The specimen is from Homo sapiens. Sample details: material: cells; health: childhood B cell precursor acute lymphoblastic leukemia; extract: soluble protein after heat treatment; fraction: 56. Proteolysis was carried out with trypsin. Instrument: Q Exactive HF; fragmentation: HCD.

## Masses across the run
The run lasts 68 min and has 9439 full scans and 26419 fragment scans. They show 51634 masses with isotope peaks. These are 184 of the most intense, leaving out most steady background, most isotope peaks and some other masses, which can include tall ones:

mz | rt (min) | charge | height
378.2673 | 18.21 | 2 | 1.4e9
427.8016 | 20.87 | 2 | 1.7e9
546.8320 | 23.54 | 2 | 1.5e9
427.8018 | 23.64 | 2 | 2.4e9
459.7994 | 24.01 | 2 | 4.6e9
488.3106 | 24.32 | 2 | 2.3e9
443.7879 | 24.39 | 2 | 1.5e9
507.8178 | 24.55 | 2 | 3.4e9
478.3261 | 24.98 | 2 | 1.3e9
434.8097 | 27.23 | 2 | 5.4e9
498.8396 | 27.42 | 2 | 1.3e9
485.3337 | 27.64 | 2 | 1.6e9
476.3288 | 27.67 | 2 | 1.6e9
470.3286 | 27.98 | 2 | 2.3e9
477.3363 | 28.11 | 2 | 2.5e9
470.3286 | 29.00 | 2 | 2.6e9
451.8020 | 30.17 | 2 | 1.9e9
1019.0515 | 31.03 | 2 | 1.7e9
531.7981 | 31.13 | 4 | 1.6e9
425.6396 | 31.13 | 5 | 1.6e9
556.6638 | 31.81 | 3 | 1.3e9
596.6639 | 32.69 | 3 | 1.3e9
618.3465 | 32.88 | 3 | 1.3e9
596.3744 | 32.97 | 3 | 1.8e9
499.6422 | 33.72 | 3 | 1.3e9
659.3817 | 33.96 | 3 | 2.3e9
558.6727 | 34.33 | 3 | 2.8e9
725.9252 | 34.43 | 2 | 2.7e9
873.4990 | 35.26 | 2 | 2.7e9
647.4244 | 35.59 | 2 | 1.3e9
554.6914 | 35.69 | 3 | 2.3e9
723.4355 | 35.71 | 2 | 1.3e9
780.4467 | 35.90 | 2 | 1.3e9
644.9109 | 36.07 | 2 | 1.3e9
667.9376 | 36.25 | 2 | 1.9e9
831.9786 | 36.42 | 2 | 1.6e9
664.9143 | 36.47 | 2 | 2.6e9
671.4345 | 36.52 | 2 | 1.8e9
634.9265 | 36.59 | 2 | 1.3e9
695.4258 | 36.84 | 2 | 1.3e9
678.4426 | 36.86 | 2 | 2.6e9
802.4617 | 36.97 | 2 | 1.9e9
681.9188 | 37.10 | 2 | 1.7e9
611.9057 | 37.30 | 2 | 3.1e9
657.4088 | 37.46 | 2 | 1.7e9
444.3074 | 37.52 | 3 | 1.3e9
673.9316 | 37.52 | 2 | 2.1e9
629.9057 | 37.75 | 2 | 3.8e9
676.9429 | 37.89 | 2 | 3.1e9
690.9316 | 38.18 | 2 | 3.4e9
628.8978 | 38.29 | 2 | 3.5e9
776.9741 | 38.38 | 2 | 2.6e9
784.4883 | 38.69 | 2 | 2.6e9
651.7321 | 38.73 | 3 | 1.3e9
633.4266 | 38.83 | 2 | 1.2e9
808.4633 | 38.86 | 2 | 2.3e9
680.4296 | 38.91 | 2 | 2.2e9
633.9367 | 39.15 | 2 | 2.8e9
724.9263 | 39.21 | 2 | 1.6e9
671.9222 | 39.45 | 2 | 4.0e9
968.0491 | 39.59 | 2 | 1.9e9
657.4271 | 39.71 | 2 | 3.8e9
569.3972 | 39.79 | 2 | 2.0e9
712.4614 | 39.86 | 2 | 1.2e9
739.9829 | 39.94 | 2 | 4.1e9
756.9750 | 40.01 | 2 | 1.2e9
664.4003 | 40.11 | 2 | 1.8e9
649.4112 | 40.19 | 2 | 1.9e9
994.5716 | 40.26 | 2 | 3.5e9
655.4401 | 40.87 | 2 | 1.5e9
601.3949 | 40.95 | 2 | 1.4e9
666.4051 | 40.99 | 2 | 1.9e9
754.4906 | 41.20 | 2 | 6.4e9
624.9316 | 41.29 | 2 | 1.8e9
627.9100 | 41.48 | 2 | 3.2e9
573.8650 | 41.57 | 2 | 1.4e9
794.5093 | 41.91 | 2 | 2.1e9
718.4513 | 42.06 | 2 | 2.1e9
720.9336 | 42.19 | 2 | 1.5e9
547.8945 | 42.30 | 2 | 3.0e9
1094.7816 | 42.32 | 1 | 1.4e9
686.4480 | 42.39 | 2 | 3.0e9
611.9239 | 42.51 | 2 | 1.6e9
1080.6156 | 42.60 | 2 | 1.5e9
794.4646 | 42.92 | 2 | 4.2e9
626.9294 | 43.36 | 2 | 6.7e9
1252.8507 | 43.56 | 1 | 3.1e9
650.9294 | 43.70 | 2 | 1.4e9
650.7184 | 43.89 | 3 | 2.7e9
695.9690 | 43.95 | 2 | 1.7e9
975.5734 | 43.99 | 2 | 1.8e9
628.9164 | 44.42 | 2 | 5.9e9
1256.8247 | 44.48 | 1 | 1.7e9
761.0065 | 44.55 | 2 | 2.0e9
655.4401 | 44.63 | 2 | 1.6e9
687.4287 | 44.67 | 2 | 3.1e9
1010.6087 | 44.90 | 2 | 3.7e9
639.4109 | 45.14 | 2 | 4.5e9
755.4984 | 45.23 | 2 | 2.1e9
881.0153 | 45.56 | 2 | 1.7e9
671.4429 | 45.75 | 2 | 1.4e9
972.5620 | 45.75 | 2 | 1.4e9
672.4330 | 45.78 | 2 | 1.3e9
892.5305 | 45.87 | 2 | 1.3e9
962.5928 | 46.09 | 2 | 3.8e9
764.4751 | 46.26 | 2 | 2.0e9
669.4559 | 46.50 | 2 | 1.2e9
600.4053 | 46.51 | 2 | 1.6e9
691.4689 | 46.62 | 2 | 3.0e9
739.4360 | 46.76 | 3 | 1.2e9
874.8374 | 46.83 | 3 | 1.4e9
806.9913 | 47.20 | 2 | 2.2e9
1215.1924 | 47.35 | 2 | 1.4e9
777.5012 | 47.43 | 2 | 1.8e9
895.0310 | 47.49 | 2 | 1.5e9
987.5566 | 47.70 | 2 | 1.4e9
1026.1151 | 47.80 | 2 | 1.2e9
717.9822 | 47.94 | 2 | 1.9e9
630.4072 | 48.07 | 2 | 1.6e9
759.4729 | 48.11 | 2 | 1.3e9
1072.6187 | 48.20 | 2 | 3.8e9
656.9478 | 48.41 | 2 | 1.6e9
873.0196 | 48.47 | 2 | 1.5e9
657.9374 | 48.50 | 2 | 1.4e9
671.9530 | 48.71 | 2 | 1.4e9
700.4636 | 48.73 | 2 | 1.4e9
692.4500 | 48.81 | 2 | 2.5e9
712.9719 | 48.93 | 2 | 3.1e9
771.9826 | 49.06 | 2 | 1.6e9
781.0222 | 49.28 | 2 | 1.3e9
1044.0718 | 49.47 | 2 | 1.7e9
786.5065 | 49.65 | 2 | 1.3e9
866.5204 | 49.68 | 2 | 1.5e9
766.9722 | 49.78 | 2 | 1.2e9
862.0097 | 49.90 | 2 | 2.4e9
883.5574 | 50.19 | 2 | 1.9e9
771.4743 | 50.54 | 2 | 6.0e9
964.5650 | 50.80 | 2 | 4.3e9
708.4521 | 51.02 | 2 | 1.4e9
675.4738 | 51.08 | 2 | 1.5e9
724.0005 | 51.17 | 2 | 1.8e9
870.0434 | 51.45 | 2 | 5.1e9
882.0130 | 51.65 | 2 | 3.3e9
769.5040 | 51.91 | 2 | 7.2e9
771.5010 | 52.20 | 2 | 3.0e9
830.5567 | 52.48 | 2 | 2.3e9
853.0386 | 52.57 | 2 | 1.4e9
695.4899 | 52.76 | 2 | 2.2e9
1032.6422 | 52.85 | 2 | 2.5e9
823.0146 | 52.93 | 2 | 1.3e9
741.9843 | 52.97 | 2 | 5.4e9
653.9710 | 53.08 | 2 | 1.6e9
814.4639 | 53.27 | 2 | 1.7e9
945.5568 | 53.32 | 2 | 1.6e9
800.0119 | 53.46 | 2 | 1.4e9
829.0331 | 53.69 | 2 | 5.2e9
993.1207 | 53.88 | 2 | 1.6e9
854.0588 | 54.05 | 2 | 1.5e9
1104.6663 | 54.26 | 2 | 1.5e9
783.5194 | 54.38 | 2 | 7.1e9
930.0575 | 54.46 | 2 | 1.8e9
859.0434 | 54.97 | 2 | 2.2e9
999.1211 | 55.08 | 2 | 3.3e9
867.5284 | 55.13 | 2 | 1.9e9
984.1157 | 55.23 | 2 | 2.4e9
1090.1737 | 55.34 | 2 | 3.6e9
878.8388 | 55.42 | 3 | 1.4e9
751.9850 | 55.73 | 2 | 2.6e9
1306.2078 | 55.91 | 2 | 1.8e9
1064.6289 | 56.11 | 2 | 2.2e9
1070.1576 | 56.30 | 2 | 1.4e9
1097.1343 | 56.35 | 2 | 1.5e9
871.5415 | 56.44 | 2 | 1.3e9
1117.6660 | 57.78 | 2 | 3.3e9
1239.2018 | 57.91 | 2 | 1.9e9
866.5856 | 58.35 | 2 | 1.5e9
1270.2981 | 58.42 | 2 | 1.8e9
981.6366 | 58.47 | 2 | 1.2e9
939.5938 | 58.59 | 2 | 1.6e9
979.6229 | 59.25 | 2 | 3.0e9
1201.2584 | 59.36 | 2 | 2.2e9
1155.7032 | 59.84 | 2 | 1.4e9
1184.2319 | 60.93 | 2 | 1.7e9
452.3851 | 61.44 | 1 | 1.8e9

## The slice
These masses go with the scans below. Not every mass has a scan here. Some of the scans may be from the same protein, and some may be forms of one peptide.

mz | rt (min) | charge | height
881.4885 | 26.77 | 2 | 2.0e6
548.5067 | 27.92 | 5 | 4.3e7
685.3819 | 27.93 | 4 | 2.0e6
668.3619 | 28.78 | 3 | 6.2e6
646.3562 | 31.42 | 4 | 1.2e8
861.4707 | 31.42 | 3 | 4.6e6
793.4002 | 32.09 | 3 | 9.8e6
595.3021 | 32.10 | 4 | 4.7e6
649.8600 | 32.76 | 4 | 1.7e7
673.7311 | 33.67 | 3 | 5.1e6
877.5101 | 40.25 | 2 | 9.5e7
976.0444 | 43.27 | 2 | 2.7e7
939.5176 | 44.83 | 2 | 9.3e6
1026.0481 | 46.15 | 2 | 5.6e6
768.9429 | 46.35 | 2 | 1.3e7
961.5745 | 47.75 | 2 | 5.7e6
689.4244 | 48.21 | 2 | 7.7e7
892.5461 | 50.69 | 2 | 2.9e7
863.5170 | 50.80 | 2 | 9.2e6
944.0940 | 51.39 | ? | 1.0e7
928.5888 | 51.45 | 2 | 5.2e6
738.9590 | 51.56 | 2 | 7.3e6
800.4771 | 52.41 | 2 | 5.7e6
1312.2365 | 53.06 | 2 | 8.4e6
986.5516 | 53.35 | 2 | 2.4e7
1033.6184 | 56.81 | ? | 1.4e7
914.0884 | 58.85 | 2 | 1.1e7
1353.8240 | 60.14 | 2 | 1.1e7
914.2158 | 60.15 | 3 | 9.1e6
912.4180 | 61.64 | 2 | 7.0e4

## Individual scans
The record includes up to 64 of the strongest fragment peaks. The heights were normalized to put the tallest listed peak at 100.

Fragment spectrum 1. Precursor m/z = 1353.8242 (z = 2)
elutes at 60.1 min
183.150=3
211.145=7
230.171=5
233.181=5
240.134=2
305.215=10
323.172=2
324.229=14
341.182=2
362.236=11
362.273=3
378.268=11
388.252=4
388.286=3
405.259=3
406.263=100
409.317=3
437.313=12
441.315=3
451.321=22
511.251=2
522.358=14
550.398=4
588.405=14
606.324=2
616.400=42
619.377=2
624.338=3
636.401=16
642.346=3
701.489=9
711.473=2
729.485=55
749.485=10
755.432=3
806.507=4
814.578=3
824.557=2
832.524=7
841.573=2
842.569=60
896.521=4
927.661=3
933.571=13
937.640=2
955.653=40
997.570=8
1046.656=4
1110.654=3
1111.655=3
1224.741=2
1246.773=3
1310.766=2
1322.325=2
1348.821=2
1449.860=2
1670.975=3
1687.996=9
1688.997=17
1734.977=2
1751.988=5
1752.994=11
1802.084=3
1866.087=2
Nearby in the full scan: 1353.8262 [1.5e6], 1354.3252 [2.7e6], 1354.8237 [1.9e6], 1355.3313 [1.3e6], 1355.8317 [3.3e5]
Suggested sequence: [TMTpro]-TPIIIIPAATTSLITM[Oxidation]LNAK[TMTpro] (confident, 99%)
Protein: Parafibromin (CDC73, Q6P1J9)
Peak labels: [(451.321, "y1"), (522.358, "y2"), (636.401, "y3"), (749.485, "y4"), (896.521, "y5"), (997.570, "y6"), (1110.654, "y7"), (1310.766, "y9"), (1751.988, "y14"), (406.263, "b1"), (616.400, "b3"), (729.485, "b4"), (842.569, "b5"), (955.653, "b6"), (619.377, "y3-NH3"), (832.524, "y5-CH4SO"), (933.571, "y6-CH4SO"), (1046.656, "y7-CH4SO"), (1246.773, "y9-CH4SO"), (1687.996, "y14-CH4SO"), (1734.977, "y14-NH3"), (711.473, "b4-H2O"), (824.557, "b5-H2O"), (937.640, "b6-H2O"), (378.268, "a1"), (588.405, "a3"), (701.489, "a4"), (814.578, "a5"), (927.661, "a6"), (183.150, "int(PI-CO)"), (211.145, "int(PI)"), (240.134, "int(PAA)"), (324.229, "int(PII)"), (341.182, "int(PAAT)"), (437.313, "int(PIII)"), (550.398, "int(PIIII)"), (305.215, "whole tag"), (1111.655, "y7 13C"), (1688.997, "y14-CH4SO 13C"), (1752.994, "y14 13C")]

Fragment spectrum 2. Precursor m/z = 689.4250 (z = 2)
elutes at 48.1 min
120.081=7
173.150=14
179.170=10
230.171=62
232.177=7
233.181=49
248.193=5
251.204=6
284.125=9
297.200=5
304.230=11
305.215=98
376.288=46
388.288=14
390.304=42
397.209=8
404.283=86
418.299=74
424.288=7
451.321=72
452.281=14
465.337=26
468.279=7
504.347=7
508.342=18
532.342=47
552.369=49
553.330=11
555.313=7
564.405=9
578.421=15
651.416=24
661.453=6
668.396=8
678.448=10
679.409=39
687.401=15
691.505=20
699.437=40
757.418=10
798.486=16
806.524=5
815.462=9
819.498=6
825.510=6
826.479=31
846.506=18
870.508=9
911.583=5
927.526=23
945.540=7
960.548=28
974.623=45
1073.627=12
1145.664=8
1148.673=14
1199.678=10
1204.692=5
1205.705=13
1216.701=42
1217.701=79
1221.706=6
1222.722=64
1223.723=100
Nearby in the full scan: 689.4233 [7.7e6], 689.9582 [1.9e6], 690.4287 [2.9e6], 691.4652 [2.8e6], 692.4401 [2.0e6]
Suggested sequence: [TMTpro]-FTFGLGK[TMTpro] (likely, 75%)
Protein: Beta/gamma crystallin domain-containing protein 1 (CRYBG1, Q9Y4K1), if the peptide is right
Peak labels: [(451.321, "y1"), (508.342, "y2"), (678.448, "y4"), (825.510, "y5"), (452.281, "b1"), (553.330, "b2"), (757.418, "b4"), (870.508, "b5"), (927.526, "b6"), (424.288, "a1"), (120.081, "imm(F)"), (305.215, "whole tag")]

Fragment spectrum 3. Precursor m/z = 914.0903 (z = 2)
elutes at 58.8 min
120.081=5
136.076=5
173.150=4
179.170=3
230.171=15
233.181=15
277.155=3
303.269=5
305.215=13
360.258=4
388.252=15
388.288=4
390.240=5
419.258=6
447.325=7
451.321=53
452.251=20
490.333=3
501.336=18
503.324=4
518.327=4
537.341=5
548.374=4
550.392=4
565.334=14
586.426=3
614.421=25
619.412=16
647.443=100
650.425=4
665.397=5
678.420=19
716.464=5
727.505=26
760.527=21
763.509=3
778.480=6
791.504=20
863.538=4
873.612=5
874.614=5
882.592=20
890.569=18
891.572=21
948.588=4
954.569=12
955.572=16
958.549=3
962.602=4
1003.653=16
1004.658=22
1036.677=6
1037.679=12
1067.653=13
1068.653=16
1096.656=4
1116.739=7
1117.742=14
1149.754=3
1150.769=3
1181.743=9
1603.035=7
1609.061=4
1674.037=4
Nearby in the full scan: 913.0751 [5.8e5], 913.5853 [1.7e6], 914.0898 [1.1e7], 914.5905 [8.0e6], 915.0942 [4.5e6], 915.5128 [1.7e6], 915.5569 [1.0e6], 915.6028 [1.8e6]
Suggested sequence: [TMTpro]-M[Oxidation]ILIYLLPVK[TMTpro] (confident, 99%)
Protein: PCI domain-containing protein 2 (PCID2, Q5JVF3)
Peak labels: [(451.321, "y1"), (550.392, "y2"), (647.443, "y3"), (760.527, "y4"), (873.612, "y5"), (1036.677, "y6"), (1149.754, "y7"), (452.251, "b1"), (565.334, "b2"), (678.420, "b3"), (791.504, "b4"), (954.569, "b5"), (1067.653, "b6"), (501.336, "b2-CH4SO"), (614.421, "b3-CH4SO"), (727.505, "b4-CH4SO"), (890.569, "b5-CH4SO"), (1003.653, "b6-CH4SO"), (1116.739, "b7-CH4SO"), (537.341, "a2"), (650.425, "a3"), (763.509, "a4"), (277.155, "int(IY)"), (390.240, "int(LIY)"), (503.324, "int(ILIY)"), (136.076, "imm(Y)"), (305.215, "whole tag"), (874.614, "y5 13C"), (1068.653, "b6 13C")]
Another precursor seems to contribute: [TMTpro]-NVFLLGFIPAK[TMTpro], 2+, precursor 914.07. Ions: b2 518.327, y3 619.412, b3 665.397, b4 778.480, b6 948.588

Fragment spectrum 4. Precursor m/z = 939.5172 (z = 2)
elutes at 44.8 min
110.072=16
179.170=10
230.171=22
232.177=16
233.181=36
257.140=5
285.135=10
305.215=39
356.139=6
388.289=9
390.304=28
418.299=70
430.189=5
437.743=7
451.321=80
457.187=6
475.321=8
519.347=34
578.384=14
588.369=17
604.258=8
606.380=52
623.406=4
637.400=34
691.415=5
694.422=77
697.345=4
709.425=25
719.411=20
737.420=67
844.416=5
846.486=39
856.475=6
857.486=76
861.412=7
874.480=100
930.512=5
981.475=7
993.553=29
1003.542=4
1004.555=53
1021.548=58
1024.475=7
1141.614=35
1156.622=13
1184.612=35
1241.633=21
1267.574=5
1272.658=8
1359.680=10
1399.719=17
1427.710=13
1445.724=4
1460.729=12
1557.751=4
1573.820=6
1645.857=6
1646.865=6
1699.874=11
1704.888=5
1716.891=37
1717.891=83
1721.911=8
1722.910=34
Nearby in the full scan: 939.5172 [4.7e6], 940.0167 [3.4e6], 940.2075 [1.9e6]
Suggested sequence: [TMTpro]-LTSMHFYGWK[TMTpro] (confident, 99%)
Protein: Ribonucleoside-diphosphate reductase large subunit (RRM1, P23921)
Peak labels: [(451.321, "y1"), (637.400, "y2"), (694.422, "y3"), (857.486, "y4"), (1004.555, "y5"), (1141.614, "y6"), (1272.658, "y7"), (1359.680, "y8"), (1460.729, "y9"), (418.299, "b1"), (519.347, "b2"), (606.380, "b3"), (737.420, "b4"), (874.480, "b5"), (437.743, "b5++"), (1021.548, "b6"), (1184.612, "b7"), (1241.633, "b8"), (1427.710, "b9"), (588.369, "b3-H2O"), (719.411, "b4-H2O"), (856.475, "b5-H2O"), (1003.542, "b6-H2O"), (390.304, "a1"), (578.384, "a3"), (709.425, "a4"), (846.486, "a5"), (993.553, "a6"), (1156.622, "a7"), (1399.719, "a9"), (930.512, "precursor-H2O++"), (257.140, "int(HF-CO)"), (285.135, "int(HF)"), (356.139, "int(SMH)"), (457.187, "int(TSMH)"), (110.072, "imm(H)"), (305.215, "whole tag")]

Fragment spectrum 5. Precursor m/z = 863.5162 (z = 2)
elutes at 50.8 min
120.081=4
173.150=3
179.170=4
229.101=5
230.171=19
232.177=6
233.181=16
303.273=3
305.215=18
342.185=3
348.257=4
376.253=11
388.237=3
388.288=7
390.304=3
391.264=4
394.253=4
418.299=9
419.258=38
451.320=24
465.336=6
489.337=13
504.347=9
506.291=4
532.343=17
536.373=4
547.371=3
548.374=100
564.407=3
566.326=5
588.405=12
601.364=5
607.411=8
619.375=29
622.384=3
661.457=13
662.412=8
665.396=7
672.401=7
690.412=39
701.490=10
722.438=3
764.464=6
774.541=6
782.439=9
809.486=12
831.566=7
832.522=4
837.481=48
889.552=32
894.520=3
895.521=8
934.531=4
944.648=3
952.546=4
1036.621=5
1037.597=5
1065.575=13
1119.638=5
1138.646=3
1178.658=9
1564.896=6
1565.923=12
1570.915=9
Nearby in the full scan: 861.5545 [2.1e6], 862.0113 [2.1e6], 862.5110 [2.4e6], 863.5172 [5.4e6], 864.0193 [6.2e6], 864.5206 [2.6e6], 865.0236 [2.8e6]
Suggested sequence: [TMTpro]-NISAFPMLPK[TMTpro] (confident, 99%)
Protein: Nuclear receptor coactivator 3 (NCOA3, Q9Y6Q9)
Peak labels: [(451.320, "y1"), (548.374, "y2"), (661.457, "y3"), (889.552, "y5"), (1036.621, "y6"), (419.258, "b1"), (532.343, "b2"), (619.375, "b3"), (690.412, "b4"), (837.481, "b5"), (934.531, "b6"), (1065.575, "b7"), (1178.658, "b8"), (601.364, "b3-H2O"), (672.401, "b4-H2O"), (391.264, "a1"), (504.347, "a2"), (662.412, "a4"), (809.486, "a5"), (229.101, "int(PM)"), (342.185, "int(PML)"), (120.081, "imm(F)"), (305.215, "whole tag")]

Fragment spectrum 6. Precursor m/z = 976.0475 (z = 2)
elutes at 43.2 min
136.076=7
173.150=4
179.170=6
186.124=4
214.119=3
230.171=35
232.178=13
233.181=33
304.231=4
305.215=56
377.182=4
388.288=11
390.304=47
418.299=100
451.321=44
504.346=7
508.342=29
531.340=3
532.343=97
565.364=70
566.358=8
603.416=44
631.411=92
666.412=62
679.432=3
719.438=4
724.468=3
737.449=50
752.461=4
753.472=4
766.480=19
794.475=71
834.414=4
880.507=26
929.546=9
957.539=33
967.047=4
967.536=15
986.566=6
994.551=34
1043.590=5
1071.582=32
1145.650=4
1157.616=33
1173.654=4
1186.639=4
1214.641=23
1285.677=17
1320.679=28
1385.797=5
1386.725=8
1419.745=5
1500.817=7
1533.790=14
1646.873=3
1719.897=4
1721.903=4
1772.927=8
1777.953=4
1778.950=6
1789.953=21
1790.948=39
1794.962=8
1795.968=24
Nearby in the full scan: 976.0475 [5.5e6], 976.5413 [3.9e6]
Suggested sequence: [TMTpro]-INVYYNE[Methyl]ATGGK[TMTpro] (probable, 90%)
Protein: Tubulin beta-4B chain (TUBB4B, P68371)
Peak labels: [(451.321, "y1"), (508.342, "y2"), (565.364, "y3"), (666.412, "y4"), (737.449, "y5"), (880.507, "y6"), (994.551, "y7"), (1157.616, "y8"), (1320.679, "y9"), (1419.745, "y10"), (1533.790, "y11"), (418.299, "b1"), (532.343, "b2"), (631.411, "b3"), (794.475, "b4"), (957.539, "b5"), (1071.582, "b6"), (1214.641, "b7"), (1285.677, "b8"), (1386.725, "b9"), (719.438, "y5-H2O"), (390.304, "a1"), (504.346, "a2"), (603.416, "a3"), (766.480, "a4"), (929.546, "a5"), (1043.590, "a6"), (1186.639, "a7"), (967.047, "precursor-H2O++"), (967.536, "precursor-NH3++"), (186.124, "int(NV-CO)"), (214.119, "int(NV)"), (377.182, "int(NVY)"), (136.076, "imm(Y)"), (305.215, "whole tag")]

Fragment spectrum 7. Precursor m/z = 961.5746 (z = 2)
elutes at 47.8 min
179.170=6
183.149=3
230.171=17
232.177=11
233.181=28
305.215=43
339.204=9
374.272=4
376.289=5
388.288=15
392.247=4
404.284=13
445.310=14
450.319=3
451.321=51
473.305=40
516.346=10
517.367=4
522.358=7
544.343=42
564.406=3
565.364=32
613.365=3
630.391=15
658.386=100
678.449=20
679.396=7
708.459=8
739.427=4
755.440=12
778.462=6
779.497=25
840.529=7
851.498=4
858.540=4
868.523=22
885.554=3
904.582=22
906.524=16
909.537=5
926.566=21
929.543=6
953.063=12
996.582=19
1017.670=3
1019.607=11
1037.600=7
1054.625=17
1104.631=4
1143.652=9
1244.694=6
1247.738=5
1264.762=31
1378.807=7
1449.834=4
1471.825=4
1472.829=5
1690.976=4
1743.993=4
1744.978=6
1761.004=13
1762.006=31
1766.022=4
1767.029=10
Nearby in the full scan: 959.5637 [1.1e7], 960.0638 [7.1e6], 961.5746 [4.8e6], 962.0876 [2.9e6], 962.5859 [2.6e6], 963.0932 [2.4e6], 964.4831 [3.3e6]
Suggested sequence: [TMTpro]-PAANPIQFTLNK[TMTpro] (confident, 99%)
Protein: Ribonucleoside-diphosphate reductase large subunit (RRM1, P23921)
Peak labels: [(451.321, "y1"), (565.364, "y2"), (678.449, "y3"), (779.497, "y4"), (926.566, "y5"), (1054.625, "y6"), (1264.762, "y8"), (1378.807, "y9"), (1449.834, "y10"), (473.305, "b2"), (544.343, "b3"), (658.386, "b4"), (755.440, "b5"), (868.523, "b6"), (996.582, "b7"), (1143.652, "b8"), (1244.694, "b9"), (1471.825, "b11"), (909.537, "y5-NH3"), (1037.600, "y6-NH3"), (1247.738, "y8-NH3"), (851.498, "b6-NH3"), (374.272, "a1"), (445.310, "a2"), (516.346, "a3"), (630.391, "a4"), (840.529, "a6"), (953.063, "precursor-NH3++"), (339.204, "int(PIQ)"), (305.215, "whole tag"), (1472.829, "b11 13C")]

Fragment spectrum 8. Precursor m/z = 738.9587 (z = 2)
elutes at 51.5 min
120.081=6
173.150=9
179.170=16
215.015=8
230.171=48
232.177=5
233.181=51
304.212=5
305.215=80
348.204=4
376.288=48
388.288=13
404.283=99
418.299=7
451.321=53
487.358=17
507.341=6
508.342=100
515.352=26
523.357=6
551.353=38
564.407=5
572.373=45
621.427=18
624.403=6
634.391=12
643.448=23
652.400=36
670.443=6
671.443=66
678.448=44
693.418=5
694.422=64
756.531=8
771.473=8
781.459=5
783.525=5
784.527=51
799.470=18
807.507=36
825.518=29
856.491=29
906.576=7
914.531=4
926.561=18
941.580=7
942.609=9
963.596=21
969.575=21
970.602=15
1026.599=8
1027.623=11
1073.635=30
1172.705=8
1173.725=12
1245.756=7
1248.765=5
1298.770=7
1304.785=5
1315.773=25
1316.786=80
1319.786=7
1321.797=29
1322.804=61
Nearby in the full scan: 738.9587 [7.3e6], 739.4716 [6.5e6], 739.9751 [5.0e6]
Suggested sequence: [TMTpro]-VFTFGLGK[TMTpro] (confident, 99%)
Protein: Beta/gamma crystallin domain-containing protein 1 (CRYBG1, Q9Y4K1)
Peak labels: [(451.321, "y1"), (508.342, "y2"), (621.427, "y3"), (678.448, "y4"), (825.518, "y5"), (926.561, "y6"), (1073.635, "y7"), (404.283, "b1"), (551.353, "b2"), (652.400, "b3"), (799.470, "b4"), (856.491, "b5"), (969.575, "b6"), (1026.599, "b7"), (634.391, "b3-H2O"), (781.459, "b4-H2O"), (376.288, "a1"), (523.357, "a2"), (624.403, "a3"), (771.473, "a4"), (941.580, "a6"), (120.081, "imm(F)"), (305.215, "whole tag")]

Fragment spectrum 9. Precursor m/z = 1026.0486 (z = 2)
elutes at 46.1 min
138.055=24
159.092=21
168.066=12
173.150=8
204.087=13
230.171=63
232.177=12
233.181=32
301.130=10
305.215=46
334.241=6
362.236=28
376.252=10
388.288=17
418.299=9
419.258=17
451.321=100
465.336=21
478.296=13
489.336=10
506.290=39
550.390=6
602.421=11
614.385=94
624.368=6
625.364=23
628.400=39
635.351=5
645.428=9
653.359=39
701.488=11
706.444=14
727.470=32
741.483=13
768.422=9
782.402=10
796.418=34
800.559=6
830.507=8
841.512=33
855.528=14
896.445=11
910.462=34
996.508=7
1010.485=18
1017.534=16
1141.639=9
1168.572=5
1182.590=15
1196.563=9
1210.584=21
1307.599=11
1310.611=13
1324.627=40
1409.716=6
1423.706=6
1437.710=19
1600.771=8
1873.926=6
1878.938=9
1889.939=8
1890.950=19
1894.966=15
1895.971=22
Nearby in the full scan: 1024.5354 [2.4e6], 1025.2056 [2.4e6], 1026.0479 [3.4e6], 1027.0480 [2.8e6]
Suggested sequence: [TMTpro]-GGSFE[Methyl]NNWNIYK[TMTpro] (probable, 90%)
Protein: ATP-dependent 6-phosphofructokinase, liver type (PFKL, P17858)
Peak labels: [(451.321, "y1"), (614.385, "y2"), (727.470, "y3"), (841.512, "y4"), (1141.639, "y6"), (362.236, "b1"), (419.258, "b2"), (506.290, "b3"), (653.359, "b4"), (796.418, "b5"), (910.462, "b6"), (1210.584, "b8"), (1324.627, "b9"), (1437.710, "b10"), (1600.771, "b11"), (635.351, "b4-H2O"), (1307.599, "b9-NH3"), (334.241, "a1"), (478.296, "a3"), (625.364, "a4"), (768.422, "a5"), (1182.590, "a8"), (1409.716, "a10"), (1017.534, "precursor-NH3++"), (301.130, "int(NW)"), (159.092, "imm(W)"), (305.215, "whole tag")]

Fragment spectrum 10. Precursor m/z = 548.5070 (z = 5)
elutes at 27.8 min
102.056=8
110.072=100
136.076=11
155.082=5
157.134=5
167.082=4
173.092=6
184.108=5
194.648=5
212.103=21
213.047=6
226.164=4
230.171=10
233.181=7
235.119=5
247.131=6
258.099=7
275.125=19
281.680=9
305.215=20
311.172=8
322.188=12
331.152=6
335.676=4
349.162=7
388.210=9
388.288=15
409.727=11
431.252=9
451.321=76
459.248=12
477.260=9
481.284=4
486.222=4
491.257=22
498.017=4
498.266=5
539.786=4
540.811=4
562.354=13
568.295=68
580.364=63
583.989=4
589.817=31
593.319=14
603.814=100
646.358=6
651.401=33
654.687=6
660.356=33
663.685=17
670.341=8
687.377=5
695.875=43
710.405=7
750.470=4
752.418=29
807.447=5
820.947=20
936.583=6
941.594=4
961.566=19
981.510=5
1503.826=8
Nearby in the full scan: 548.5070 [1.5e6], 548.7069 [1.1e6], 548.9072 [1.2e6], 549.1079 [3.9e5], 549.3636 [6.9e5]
Suggested sequence: [TMTpro]-RDQNYPGAIAIHHPNVAEK[TMTpro] (confident, 99%)
Protein: Protease 1 (P15636, Achromobacter lyticus), a common contaminant
Peak labels: [(451.321, "y1"), (226.164, "y1++"), (580.364, "y2"), (651.401, "y3"), (750.470, "y4"), (961.566, "y6"), (481.284, "y6++"), (710.405, "y10++"), (409.727, "b4++"), (981.510, "b5"), (491.257, "b5++"), (539.786, "b6++"), (568.295, "b7++"), (603.814, "b8++"), (660.356, "b9++"), (695.875, "b10++"), (1503.826, "b11"), (752.418, "b11++"), (820.947, "b12++"), (593.319, "b13+++"), (663.685, "b15+++"), (562.354, "y2-H2O"), (281.680, "y2-H2O++"), (540.811, "y7-H2O++"), (687.377, "b3-NH3"), (155.082, "int(PG)"), (184.108, "int(PN-CO)"), (212.103, "int(PN)"), (235.119, "int(HP)"), (247.131, "int(HH-CO)"), (275.125, "int(HH)"), (311.172, "int(PNV)"), (322.188, "int(AIH)"), (349.162, "int(HPN)"), (388.210, "int(IHH)"), (459.248, "int(AIHH)"), (486.222, "int(HHPN)"), (102.056, "imm(E)"), (110.072, "imm(H)"), (136.076, "imm(Y)"), (305.215, "whole tag")]

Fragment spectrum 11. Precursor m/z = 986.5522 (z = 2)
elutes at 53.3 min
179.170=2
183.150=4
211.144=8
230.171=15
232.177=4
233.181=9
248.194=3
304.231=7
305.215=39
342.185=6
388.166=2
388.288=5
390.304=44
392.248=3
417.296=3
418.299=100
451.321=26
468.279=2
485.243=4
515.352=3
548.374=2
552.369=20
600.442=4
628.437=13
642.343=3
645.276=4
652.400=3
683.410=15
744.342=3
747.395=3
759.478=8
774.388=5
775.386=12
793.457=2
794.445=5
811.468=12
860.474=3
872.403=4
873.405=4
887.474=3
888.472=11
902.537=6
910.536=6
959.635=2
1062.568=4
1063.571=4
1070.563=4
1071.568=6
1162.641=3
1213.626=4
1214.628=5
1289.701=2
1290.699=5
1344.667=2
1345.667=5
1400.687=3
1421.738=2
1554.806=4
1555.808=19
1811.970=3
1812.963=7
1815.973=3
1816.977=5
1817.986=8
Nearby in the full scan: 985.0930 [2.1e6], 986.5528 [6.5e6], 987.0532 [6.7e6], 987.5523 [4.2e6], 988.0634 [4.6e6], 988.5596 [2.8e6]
Suggested sequence: [TMTpro]-LPLME[Methyl]C[Carbamidomethyl]VQMTK[TMTpro] (probable, 90%)
Protein: ATP-dependent 6-phosphofructokinase, liver type (PFKL, P17858)
Peak labels: [(451.321, "y1"), (552.369, "y2"), (683.410, "y3"), (811.468, "y4"), (910.536, "y5"), (1070.563, "y6"), (1213.626, "y7"), (1344.667, "y8"), (1554.806, "y10"), (418.299, "b1"), (515.352, "b2"), (628.437, "b3"), (759.478, "b4"), (902.537, "b5"), (1062.568, "b6"), (1289.701, "b8"), (793.457, "y4-H2O"), (794.445, "y4-NH3"), (390.304, "a1"), (600.442, "a3"), (183.150, "int(PL-CO)"), (211.144, "int(PL)"), (342.185, "int(PLM)"), (388.166, "int(C[Carbamidomethyl]VQ)"), (485.243, "int(PLME[Methyl])"), (645.276, "int(PLME[Methyl]C[Carbamidomethyl])"), (744.342, "int(PLME[Methyl]C[Carbamidomethyl]V)"), (305.215, "whole tag"), (1063.571, "b6 13C"), (1214.628, "y7 13C")]

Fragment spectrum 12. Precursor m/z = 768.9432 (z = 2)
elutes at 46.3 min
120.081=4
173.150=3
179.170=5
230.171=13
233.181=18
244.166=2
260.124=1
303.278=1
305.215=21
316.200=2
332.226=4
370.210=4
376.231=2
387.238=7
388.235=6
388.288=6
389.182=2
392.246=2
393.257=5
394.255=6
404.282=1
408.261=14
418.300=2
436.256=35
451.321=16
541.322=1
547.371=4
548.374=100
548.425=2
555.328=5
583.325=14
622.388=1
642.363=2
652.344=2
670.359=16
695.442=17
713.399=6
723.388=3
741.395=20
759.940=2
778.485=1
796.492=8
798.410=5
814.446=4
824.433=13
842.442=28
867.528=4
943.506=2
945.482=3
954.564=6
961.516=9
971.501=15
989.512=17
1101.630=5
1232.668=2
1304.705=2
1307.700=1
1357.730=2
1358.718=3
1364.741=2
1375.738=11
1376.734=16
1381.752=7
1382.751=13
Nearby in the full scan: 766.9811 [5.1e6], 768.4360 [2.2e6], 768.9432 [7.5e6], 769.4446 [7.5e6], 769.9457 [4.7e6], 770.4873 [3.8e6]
Suggested sequence: [TMTpro]-MFSATFPK[TMTpro] (confident, 99%)
Protein: ATP-dependent RNA helicase DDX3X (DDX3X, O00571) (or a close relative)
Peak labels: [(451.321, "y1"), (548.374, "y2"), (695.442, "y3"), (796.492, "y4"), (867.528, "y5"), (954.564, "y6"), (1101.630, "y7"), (436.256, "b1"), (583.325, "b2"), (670.359, "b3"), (741.395, "b4"), (842.442, "b5"), (989.512, "b6"), (778.485, "y4-H2O"), (652.344, "b3-H2O"), (723.388, "b4-H2O"), (824.433, "b5-H2O"), (971.501, "b6-H2O"), (408.261, "a1"), (555.328, "a2"), (642.363, "a3"), (713.399, "a4"), (814.446, "a5"), (961.516, "a6"), (759.940, "precursor-H2O++"), (260.124, "int(SAT)"), (120.081, "imm(F)"), (305.215, "whole tag")]

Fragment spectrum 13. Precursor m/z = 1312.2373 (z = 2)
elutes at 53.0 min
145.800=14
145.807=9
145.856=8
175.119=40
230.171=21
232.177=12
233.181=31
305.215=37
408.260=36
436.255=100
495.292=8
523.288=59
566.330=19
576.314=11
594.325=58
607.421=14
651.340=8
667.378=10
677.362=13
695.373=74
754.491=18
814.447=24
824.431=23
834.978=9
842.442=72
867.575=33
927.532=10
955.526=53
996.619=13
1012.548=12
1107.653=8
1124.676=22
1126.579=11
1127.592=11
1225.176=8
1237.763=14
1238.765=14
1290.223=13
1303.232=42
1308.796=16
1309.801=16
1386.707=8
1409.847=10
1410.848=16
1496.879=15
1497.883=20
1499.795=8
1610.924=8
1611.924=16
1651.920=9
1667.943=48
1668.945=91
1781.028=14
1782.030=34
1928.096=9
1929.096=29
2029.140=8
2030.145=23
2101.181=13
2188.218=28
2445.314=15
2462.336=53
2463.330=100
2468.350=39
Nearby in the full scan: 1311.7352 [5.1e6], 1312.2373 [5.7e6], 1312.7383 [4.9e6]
Suggested sequence: [TMTpro]-MSATFIGNSTAIQELFK[TMTpro]R picked at isotope +1 (probable, 95%)
Protein: Tubulin beta-4B chain (TUBB4B, P68371) (or a close relative)
Peak labels: [(175.119, "y1"), (607.421, "y2"), (754.491, "y3"), (867.575, "y4"), (996.619, "y5"), (1124.676, "y6"), (1237.763, "y7"), (1308.796, "y8"), (1409.847, "y9"), (1496.879, "y10"), (1610.924, "y11"), (1667.943, "y12"), (1781.028, "y13"), (1928.096, "y14"), (2029.140, "y15"), (436.255, "b1"), (523.288, "b2"), (594.325, "b3"), (695.373, "b4"), (842.442, "b5"), (955.526, "b6"), (1012.548, "b7"), (1107.653, "y6-NH3"), (576.314, "b3-H2O"), (677.362, "b4-H2O"), (824.431, "b5-H2O"), (408.260, "a1"), (495.292, "a2"), (566.330, "a3"), (667.378, "a4"), (814.447, "a5"), (927.532, "a6"), (1303.232, "precursor-NH3++"), (305.215, "whole tag"), (1238.765, "y7 13C"), (1309.801, "y8 13C"), (1410.848, "y9 13C"), (1497.883, "y10 13C"), (1611.924, "y11 13C"), (1668.945, "y12 13C"), (1782.030, "y13 13C"), (1929.096, "y14 13C"), (2030.145, "y15 13C")]

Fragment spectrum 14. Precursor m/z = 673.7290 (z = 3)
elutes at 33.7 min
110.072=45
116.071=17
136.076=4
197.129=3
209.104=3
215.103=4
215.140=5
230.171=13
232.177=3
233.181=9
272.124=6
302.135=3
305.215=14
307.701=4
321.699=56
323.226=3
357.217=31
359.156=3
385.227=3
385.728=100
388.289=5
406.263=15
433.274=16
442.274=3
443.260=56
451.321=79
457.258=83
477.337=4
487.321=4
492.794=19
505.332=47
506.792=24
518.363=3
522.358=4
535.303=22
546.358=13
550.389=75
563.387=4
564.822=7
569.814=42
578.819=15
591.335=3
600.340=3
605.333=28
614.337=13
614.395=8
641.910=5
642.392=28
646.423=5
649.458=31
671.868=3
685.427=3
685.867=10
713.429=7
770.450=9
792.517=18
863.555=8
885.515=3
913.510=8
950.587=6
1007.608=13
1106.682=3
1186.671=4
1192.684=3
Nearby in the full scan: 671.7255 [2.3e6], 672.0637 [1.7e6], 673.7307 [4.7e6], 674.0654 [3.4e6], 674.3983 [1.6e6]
Suggested sequence: [TMTpro]-TVHAGE[Methyl]VGSAE[Methyl]VVK[TMTpro] (probable, 90%)
Protein: Adenosine deaminase (ADA, P00813)
Peak labels: [(451.321, "y1"), (550.389, "y2"), (649.458, "y3"), (792.517, "y4"), (863.555, "y5"), (950.587, "y6"), (1007.608, "y7"), (1106.682, "y8"), (406.263, "b1"), (505.332, "b2"), (642.392, "b3"), (321.699, "b3++"), (713.429, "b4"), (357.217, "b4++"), (770.450, "b5"), (385.728, "b5++"), (913.510, "b6"), (457.258, "b6++"), (506.792, "b7++"), (535.303, "b8++"), (578.819, "b9++"), (614.337, "b10++"), (685.867, "b11++"), (487.321, "b2-H2O"), (569.814, "b9-H2O++"), (605.333, "b10-H2O++"), (477.337, "a2"), (614.395, "a3"), (885.515, "a6"), (209.104, "int(HA)"), (215.103, "int(AE[Methyl])"), (272.124, "int(AGE[Methyl])"), (302.135, "int(SAE[Methyl])"), (359.156, "int(GSAE[Methyl])"), (110.072, "imm(H)"), (305.215, "whole tag")]

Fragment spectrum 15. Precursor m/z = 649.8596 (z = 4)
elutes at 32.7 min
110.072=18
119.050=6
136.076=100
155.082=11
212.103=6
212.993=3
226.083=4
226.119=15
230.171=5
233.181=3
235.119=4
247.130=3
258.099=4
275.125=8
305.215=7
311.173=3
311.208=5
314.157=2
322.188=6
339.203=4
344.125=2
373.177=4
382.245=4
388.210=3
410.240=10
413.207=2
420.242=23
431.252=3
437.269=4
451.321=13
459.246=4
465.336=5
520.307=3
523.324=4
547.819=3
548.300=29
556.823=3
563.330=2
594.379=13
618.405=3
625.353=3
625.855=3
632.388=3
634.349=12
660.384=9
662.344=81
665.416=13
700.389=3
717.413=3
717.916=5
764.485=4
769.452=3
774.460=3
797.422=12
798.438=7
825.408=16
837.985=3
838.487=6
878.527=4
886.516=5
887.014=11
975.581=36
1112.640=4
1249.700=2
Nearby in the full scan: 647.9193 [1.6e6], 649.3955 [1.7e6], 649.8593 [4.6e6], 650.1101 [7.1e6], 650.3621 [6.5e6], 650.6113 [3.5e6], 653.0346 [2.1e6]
Suggested sequence: [TMTpro]-DQNYPGAIAIHHPNVAE[Methyl]K[TMTpro] (probable, 90%)
Protein: Protease 1 (P15636, Achromobacter lyticus), a common contaminant
Peak labels: [(451.321, "y1"), (594.379, "y2"), (665.416, "y3"), (764.485, "y4"), (878.527, "y5"), (975.581, "y6"), (1112.640, "y7"), (556.823, "y7++"), (1249.700, "y8"), (625.353, "y8++"), (717.413, "y10++"), (837.985, "y13++"), (886.516, "y14++"), (420.242, "b1"), (548.300, "b2"), (662.344, "b3"), (825.408, "b4"), (431.252, "y5-NH3++"), (547.819, "y7-H2O++"), (520.307, "a2"), (634.349, "a3"), (155.082, "int(PG)"), (212.103, "int(PN)"), (226.119, "int(PGA)"), (235.119, "int(HP)"), (247.130, "int(HH-CO)"), (275.125, "int(HH)"), (311.173, "int(PNV)"), (322.188, "int(AIH)"), (339.203, "int(PGAI)"), (388.210, "int(IHH)"), (410.240, "int(PGAIA)"), (459.246, "int(AIHH)"), (523.324, "int(PGAIAI)"), (110.072, "imm(H)"), (136.076, "imm(Y)"), (305.215, "whole tag"), (625.855, "y8++ 13C"), (717.916, "y10++ 13C")]

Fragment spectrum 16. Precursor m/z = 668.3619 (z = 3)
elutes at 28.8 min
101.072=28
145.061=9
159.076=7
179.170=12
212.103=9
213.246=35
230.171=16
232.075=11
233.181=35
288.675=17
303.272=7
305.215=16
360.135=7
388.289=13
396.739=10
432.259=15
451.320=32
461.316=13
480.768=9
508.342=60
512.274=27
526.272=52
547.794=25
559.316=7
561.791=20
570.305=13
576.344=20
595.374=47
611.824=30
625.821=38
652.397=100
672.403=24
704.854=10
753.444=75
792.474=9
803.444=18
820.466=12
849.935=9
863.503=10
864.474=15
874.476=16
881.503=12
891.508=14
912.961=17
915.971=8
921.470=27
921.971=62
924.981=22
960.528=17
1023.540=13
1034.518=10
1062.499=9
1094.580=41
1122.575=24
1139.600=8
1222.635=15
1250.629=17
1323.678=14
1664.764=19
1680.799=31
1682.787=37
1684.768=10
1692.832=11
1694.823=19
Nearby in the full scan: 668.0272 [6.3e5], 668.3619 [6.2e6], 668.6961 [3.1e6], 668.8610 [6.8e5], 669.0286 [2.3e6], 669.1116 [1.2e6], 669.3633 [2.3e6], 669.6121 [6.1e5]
Suggested sequence: [TMTpro]-RDLMAC[Carbamidomethyl]AQTGSGK[TMTpro] (confident, 99%)
Protein: ATP-dependent RNA helicase DDX3X (DDX3X, O00571) (or a close relative)
Peak labels: [(451.320, "y1"), (508.342, "y2"), (595.374, "y3"), (652.397, "y4"), (753.444, "y5"), (881.503, "y6"), (461.316, "b1"), (576.344, "b2"), (288.675, "b2++"), (820.466, "b4"), (891.508, "b5"), (526.272, "b6++"), (1122.575, "b7"), (561.791, "b7++"), (1250.629, "b8"), (625.821, "b8++"), (704.854, "b10++"), (864.474, "y6-NH3"), (559.316, "b2-NH3"), (672.403, "b3-NH3"), (803.444, "b4-NH3"), (874.476, "b5-NH3"), (1034.518, "b6-NH3"), (792.474, "a4"), (1094.580, "a7"), (1222.635, "a8"), (145.061, "int(GS)"), (159.076, "int(TG)"), (232.075, "int(AC[Carbamidomethyl])"), (360.135, "int(C[Carbamidomethyl]AQ)"), (101.072, "imm(Q)"), (305.215, "whole tag")]

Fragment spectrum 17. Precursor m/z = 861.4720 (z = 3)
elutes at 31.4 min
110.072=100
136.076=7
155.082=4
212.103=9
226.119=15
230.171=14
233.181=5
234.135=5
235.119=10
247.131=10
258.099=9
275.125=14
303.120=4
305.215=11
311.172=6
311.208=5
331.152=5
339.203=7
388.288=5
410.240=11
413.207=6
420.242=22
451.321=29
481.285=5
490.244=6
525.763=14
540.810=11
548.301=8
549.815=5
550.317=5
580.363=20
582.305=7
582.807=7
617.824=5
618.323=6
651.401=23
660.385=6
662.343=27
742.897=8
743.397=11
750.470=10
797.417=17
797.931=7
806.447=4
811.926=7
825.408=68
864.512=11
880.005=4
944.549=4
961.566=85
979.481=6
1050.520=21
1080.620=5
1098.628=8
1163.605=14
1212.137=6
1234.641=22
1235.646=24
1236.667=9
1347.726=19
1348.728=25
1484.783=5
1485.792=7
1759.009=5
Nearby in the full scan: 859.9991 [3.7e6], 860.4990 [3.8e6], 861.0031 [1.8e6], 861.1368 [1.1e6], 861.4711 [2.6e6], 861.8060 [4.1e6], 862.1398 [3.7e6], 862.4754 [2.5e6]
Against scan 15, the neutral mass is about 14.02 Da lighter. Shared peaks include scan 15's b1, b2, b3, b4 and y1. Moved by the same mass: scan 15's y2 to 580.363, y3 to 651.401, y4 to 750.470, y5 to 864.512, y6 to 961.566.
Suggested sequence: [TMTpro]-DQNYPGAIAIHHPNVAEK[TMTpro] (confident, 99%)
Protein: Protease 1 (P15636, Achromobacter lyticus), a common contaminant
Peak labels: [(451.321, "y1"), (580.363, "y2"), (651.401, "y3"), (750.470, "y4"), (864.512, "y5"), (961.566, "y6"), (481.285, "y6++"), (1098.628, "y7"), (549.815, "y7++"), (420.242, "b1"), (548.301, "b2"), (662.343, "b3"), (825.408, "b4"), (979.481, "b6"), (1050.520, "b7"), (1163.605, "b8"), (1234.641, "b9"), (1347.726, "b10"), (1484.783, "b11"), (742.897, "b11++"), (1080.620, "y7-H2O"), (540.810, "y7-H2O++"), (797.417, "a4"), (155.082, "int(PG)"), (212.103, "int(PN)"), (226.119, "int(PGA)"), (235.119, "int(HP)"), (247.131, "int(HH-CO)"), (275.125, "int(HH)"), (311.172, "int(PNV)"), (339.203, "int(PGAI)"), (410.240, "int(PGAIA)"), (110.072, "imm(H)"), (136.076, "imm(Y)"), (305.215, "whole tag"), (550.317, "y7++ 13C"), (743.397, "b11++ 13C"), (1235.646, "b9 13C"), (1348.728, "b10 13C"), (1485.792, "b11 13C")]

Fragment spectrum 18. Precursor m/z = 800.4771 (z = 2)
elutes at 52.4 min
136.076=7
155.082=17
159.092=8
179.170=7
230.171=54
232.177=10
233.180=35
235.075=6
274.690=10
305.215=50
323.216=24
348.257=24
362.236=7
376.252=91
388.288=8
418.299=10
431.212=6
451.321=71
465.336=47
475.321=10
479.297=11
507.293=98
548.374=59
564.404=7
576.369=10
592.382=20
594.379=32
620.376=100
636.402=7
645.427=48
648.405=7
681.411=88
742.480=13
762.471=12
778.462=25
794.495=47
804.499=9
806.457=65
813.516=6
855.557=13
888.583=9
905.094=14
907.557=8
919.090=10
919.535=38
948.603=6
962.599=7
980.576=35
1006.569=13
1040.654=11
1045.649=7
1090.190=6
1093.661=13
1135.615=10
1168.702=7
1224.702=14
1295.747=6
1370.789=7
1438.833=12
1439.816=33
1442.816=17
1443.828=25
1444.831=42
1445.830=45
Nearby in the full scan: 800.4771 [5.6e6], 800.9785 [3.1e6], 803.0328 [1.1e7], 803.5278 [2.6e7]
Suggested sequence: [TMTpro]-AMLWLSE[Methyl]K[TMTpro] (probable, 90%)
Protein: ATP-dependent 6-phosphofructokinase, liver type (PFKL, P17858)
Peak labels: [(451.321, "y1"), (594.379, "y2"), (681.411, "y3"), (794.495, "y4"), (980.576, "y5"), (1093.661, "y6"), (1224.702, "y7"), (376.252, "b1"), (507.293, "b2"), (620.376, "b3"), (806.457, "b4"), (919.535, "b5"), (1006.569, "b6"), (576.369, "y2-H2O"), (348.257, "a1"), (479.297, "a2"), (592.382, "a3"), (778.462, "a4"), (431.212, "int(MLW)"), (159.092, "imm(W)"), (305.215, "whole tag")]

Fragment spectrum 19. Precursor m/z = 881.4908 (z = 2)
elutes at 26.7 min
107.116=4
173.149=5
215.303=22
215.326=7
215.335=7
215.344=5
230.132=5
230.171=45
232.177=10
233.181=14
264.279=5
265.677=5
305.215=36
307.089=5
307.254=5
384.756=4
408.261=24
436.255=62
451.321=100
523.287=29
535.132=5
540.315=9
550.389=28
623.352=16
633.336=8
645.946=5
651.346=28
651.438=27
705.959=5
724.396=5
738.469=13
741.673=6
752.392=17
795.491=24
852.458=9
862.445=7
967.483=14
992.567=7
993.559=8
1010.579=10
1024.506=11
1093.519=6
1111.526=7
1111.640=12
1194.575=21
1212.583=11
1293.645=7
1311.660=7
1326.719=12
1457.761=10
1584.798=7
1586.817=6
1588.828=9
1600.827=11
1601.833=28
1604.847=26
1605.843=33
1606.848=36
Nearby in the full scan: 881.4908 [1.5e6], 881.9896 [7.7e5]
Suggested sequence: [TMTpro]-MSQTQSGSTVK[TMTpro] (confident, 99%)
Protein: Protease 1 (P15636, Achromobacter lyticus), a common contaminant
Peak labels: [(451.321, "y1"), (550.389, "y2"), (651.438, "y3"), (738.469, "y4"), (795.491, "y5"), (1010.579, "y7"), (1326.719, "y10"), (436.255, "b1"), (523.287, "b2"), (651.346, "b3"), (752.392, "b4"), (967.483, "b6"), (1024.506, "b7"), (1212.583, "b9"), (1311.660, "b10"), (992.567, "y7-H2O"), (993.559, "y7-NH3"), (633.336, "b3-H2O"), (862.445, "b5-H2O"), (1093.519, "b8-H2O"), (1194.575, "b9-H2O"), (1293.645, "b10-H2O"), (408.261, "a1"), (623.352, "a3"), (724.396, "a4"), (305.215, "whole tag")]

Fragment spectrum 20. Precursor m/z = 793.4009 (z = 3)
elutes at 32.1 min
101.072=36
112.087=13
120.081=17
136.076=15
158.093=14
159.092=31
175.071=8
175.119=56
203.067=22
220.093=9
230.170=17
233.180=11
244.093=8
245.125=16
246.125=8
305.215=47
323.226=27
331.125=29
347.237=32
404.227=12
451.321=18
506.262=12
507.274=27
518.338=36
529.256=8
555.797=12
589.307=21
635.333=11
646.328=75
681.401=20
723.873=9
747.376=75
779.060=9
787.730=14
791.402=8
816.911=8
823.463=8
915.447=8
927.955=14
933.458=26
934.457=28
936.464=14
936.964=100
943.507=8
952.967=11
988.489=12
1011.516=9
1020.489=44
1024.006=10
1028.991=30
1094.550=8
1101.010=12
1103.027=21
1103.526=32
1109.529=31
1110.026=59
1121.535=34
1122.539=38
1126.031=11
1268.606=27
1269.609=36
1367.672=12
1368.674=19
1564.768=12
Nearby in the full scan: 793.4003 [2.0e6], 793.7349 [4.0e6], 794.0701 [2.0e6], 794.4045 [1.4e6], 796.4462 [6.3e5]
Suggested sequence: [TMTpro]-SDQYGRVFTSWTGGGAAASR (confident, 99%)
Protein: Protease 1 (P15636, Achromobacter lyticus), a common contaminant
Peak labels: [(175.119, "y1"), (404.227, "y4"), (589.307, "y7"), (646.328, "y8"), (747.376, "y9"), (933.458, "y10"), (1020.489, "y11"), (1121.535, "y12"), (1268.606, "y13"), (1367.672, "y14"), (936.464, "y18++"), (507.274, "b2"), (635.333, "b3"), (1011.516, "b6"), (506.262, "b6++"), (555.797, "b7++"), (158.093, "y1-NH3"), (245.125, "y2-NH3"), (915.447, "y10-H2O"), (1103.526, "y12-H2O"), (927.955, "y18-NH3++"), (787.730, "precursor-NH3+++"), (244.093, "int(DQ)"), (101.072, "imm(Q)"), (112.087, "imm(R-NH3)"), (120.081, "imm(F)"), (136.076, "imm(Y)"), (159.092, "imm(W)"), (305.215, "whole tag"), (934.457, "y10 13C"), (1122.539, "y12 13C"), (1269.609, "y13 13C"), (1368.674, "y14 13C")]

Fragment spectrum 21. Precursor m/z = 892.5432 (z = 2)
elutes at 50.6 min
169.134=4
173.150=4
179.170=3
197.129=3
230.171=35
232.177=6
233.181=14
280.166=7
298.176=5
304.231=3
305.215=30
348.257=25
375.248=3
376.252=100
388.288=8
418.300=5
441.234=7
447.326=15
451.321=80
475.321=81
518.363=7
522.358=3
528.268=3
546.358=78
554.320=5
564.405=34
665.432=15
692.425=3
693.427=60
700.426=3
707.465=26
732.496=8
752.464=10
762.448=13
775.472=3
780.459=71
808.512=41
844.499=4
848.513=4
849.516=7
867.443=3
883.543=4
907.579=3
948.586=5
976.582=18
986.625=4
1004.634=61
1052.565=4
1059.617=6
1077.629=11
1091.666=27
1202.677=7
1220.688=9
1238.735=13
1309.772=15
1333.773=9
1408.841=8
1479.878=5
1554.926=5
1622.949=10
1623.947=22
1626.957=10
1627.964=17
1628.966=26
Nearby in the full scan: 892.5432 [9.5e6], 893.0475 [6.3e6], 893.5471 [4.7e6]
Suggested sequence: [TMTpro]-AVAFSPVTE[Methyl]LK[TMTpro] (probable, 90%)
Protein: ATP-dependent 6-phosphofructokinase, liver type (PFKL, P17858)
Peak labels: [(451.321, "y1"), (564.405, "y2"), (707.465, "y3"), (808.512, "y4"), (907.579, "y5"), (1004.634, "y6"), (1091.666, "y7"), (1238.735, "y8"), (1309.772, "y9"), (1408.841, "y10"), (376.252, "b1"), (475.321, "b2"), (546.358, "b3"), (693.427, "b4"), (780.459, "b5"), (976.582, "b7"), (1077.629, "b8"), (1220.688, "b9"), (1333.773, "b10"), (986.625, "y6-H2O"), (762.448, "b5-H2O"), (1059.617, "b8-H2O"), (1202.677, "b9-H2O"), (348.257, "a1"), (447.326, "a2"), (518.363, "a3"), (665.432, "a4"), (752.464, "a5"), (948.586, "a7"), (883.543, "precursor-H2O++"), (169.134, "int(PV-CO)"), (197.129, "int(PV)"), (280.166, "int(PVT-H2O)"), (298.176, "int(PVT)"), (441.234, "int(PVTE[Methyl])"), (554.320, "int(PVTE[Methyl]L)"), (305.215, "whole tag")]

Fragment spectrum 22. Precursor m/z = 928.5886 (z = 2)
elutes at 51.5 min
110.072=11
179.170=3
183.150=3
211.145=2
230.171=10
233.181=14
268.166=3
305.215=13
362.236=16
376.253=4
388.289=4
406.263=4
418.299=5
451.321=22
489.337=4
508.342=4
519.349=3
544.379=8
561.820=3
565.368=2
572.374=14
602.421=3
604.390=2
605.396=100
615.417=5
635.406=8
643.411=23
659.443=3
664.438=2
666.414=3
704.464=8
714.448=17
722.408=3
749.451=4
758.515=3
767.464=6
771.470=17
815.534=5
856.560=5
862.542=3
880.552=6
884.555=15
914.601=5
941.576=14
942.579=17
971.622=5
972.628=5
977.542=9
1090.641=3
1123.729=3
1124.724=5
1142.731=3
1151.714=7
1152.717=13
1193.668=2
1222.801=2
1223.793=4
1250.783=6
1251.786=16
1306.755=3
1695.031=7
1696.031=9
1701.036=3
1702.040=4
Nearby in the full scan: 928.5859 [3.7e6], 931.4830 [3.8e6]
Suggested sequence: [TMTpro]-GPLAAGLGPLVPGK[TMTpro] picked at isotope +1 (confident, 99%)
Protein: Transcription factor MafG (MAFG, O15525)
Peak labels: [(451.321, "y1"), (508.342, "y2"), (605.396, "y3"), (704.464, "y4"), (914.601, "y6"), (971.622, "y7"), (362.236, "b1"), (572.374, "b3"), (643.411, "b4"), (714.448, "b5"), (771.470, "b6"), (884.555, "b7"), (941.576, "b8"), (1151.714, "b10"), (1250.783, "b11"), (544.379, "a3"), (615.417, "a4"), (856.560, "a7"), (183.150, "int(PL-CO)"), (211.145, "int(PL)"), (268.166, "int(LGP)"), (305.215, "whole tag"), (942.579, "b8 13C"), (972.628, "y7 13C"), (1152.717, "b10 13C"), (1251.786, "b11 13C")]

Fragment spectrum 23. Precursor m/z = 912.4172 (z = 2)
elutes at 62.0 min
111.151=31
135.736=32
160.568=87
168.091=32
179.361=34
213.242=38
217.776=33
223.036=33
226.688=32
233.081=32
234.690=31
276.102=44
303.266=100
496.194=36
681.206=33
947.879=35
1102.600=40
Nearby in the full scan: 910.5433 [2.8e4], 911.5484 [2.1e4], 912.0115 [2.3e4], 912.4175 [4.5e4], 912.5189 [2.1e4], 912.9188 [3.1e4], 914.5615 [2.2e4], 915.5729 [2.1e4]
Suggested sequence: no peptide assigned

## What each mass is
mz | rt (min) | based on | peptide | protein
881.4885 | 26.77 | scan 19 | [TMTpro]-MSQTQSGSTVK[TMTpro] | Protease 1 (P15636) of Achromobacter lyticus, a contaminant
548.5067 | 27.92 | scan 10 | [TMTpro]-RDQNYPGAIAIHHPNVAEK[TMTpro] | Protease 1 (P15636) of Achromobacter lyticus, a contaminant
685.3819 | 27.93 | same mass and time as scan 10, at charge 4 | [TMTpro]-RDQNYPGAIAIHHPNVAEK[TMTpro] | Protease 1 (P15636) of Achromobacter lyticus, a contaminant
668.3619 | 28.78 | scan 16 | [TMTpro]-RDLMAC[Carbamidomethyl]AQTGSGK[TMTpro] | DDX3X (or a close relative)
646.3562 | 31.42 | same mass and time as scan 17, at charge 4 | [TMTpro]-DQNYPGAIAIHHPNVAEK[TMTpro] | Protease 1 (P15636) of Achromobacter lyticus, a contaminant
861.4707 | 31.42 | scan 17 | [TMTpro]-DQNYPGAIAIHHPNVAEK[TMTpro] | Protease 1 (P15636) of Achromobacter lyticus, a contaminant
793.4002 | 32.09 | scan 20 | [TMTpro]-SDQYGRVFTSWTGGGAAASR | Protease 1 (P15636) of Achromobacter lyticus, a contaminant
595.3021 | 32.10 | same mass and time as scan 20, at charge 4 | [TMTpro]-SDQYGRVFTSWTGGGAAASR | Protease 1 (P15636) of Achromobacter lyticus, a contaminant
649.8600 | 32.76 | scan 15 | [TMTpro]-DQNYPGAIAIHHPNVAE[Methyl]K[TMTpro] | Protease 1 (P15636) of Achromobacter lyticus, a contaminant
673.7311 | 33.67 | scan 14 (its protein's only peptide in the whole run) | [TMTpro]-TVHAGE[Methyl]VGSAE[Methyl]VVK[TMTpro] | ADA (rests on one peptide)
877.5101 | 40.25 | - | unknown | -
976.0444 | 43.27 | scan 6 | [TMTpro]-INVYYNE[Methyl]ATGGK[TMTpro] | TUBB4B
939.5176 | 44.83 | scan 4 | [TMTpro]-LTSMHFYGWK[TMTpro] | RRM1
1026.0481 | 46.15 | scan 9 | [TMTpro]-GGSFE[Methyl]NNWNIYK[TMTpro] | PFKL
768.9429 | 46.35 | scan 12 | [TMTpro]-MFSATFPK[TMTpro] | DDX3X (or a close relative)
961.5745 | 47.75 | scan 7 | [TMTpro]-PAANPIQFTLNK[TMTpro] | RRM1
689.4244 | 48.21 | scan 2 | [TMTpro]-FTFGLGK[TMTpro] (uncertain) | CRYBG1, if the peptide is right
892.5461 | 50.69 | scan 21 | [TMTpro]-AVAFSPVTE[Methyl]LK[TMTpro] | PFKL
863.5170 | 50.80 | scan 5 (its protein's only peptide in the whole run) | [TMTpro]-NISAFPMLPK[TMTpro] | NCOA3 (rests on one peptide)
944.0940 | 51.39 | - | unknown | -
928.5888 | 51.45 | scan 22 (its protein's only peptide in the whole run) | [TMTpro]-GPLAAGLGPLVPGK[TMTpro] picked at isotope +1 | MAFG (rests on one peptide)
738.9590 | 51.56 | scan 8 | [TMTpro]-VFTFGLGK[TMTpro] | CRYBG1
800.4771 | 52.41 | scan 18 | [TMTpro]-AMLWLSE[Methyl]K[TMTpro] | PFKL
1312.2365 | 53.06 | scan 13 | [TMTpro]-MSATFIGNSTAIQELFK[TMTpro]R picked at isotope +1 | TUBB4B (or a close relative)
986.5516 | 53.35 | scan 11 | [TMTpro]-LPLME[Methyl]C[Carbamidomethyl]VQMTK[TMTpro] | PFKL
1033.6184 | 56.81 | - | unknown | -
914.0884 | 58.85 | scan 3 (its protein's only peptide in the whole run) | [TMTpro]-M[Oxidation]ILIYLLPVK[TMTpro] | PCID2 (rests on one peptide)
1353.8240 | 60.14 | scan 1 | [TMTpro]-TPIIIIPAATTSLITM[Oxidation]LNAK[TMTpro] | CDC73
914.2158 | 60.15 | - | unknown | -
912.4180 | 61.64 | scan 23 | unknown | -

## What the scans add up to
- Scans 4 and 7: 2 peptides of Ribonucleoside-diphosphate reductase large subunit (RRM1, P23921). These scans cover residues 720-729 and 743-754 of its 792 residues.
- Scans 6 and 13: 2 peptides of Tubulin beta-4B chain (TUBB4B, P68371). These scans cover residues 47-58 and 363-380 of its 445 residues. 1 of the peptides could also come from a close relative.
- Scans 9, 11, 18 and 21: 4 peptides of ATP-dependent 6-phosphofructokinase, liver type (PFKL, P17858). These scans cover residues 346-356, 375-386, 682-689 and 716-726 of its 780 residues.
- Scans 10, 15, 17, 19 and 20: 4 peptides of Protease 1 (P15636, Achromobacter lyticus), a common contaminant. These scans cover residues 301-311, 342-360 and 429-448 of its 653 residues.
- Scans 12 and 16: 2 peptides of ATP-dependent RNA helicase DDX3X (DDX3X, O00571). These scans cover residues 218-230 and 380-387 of its 662 residues. Each could also come from a close relative.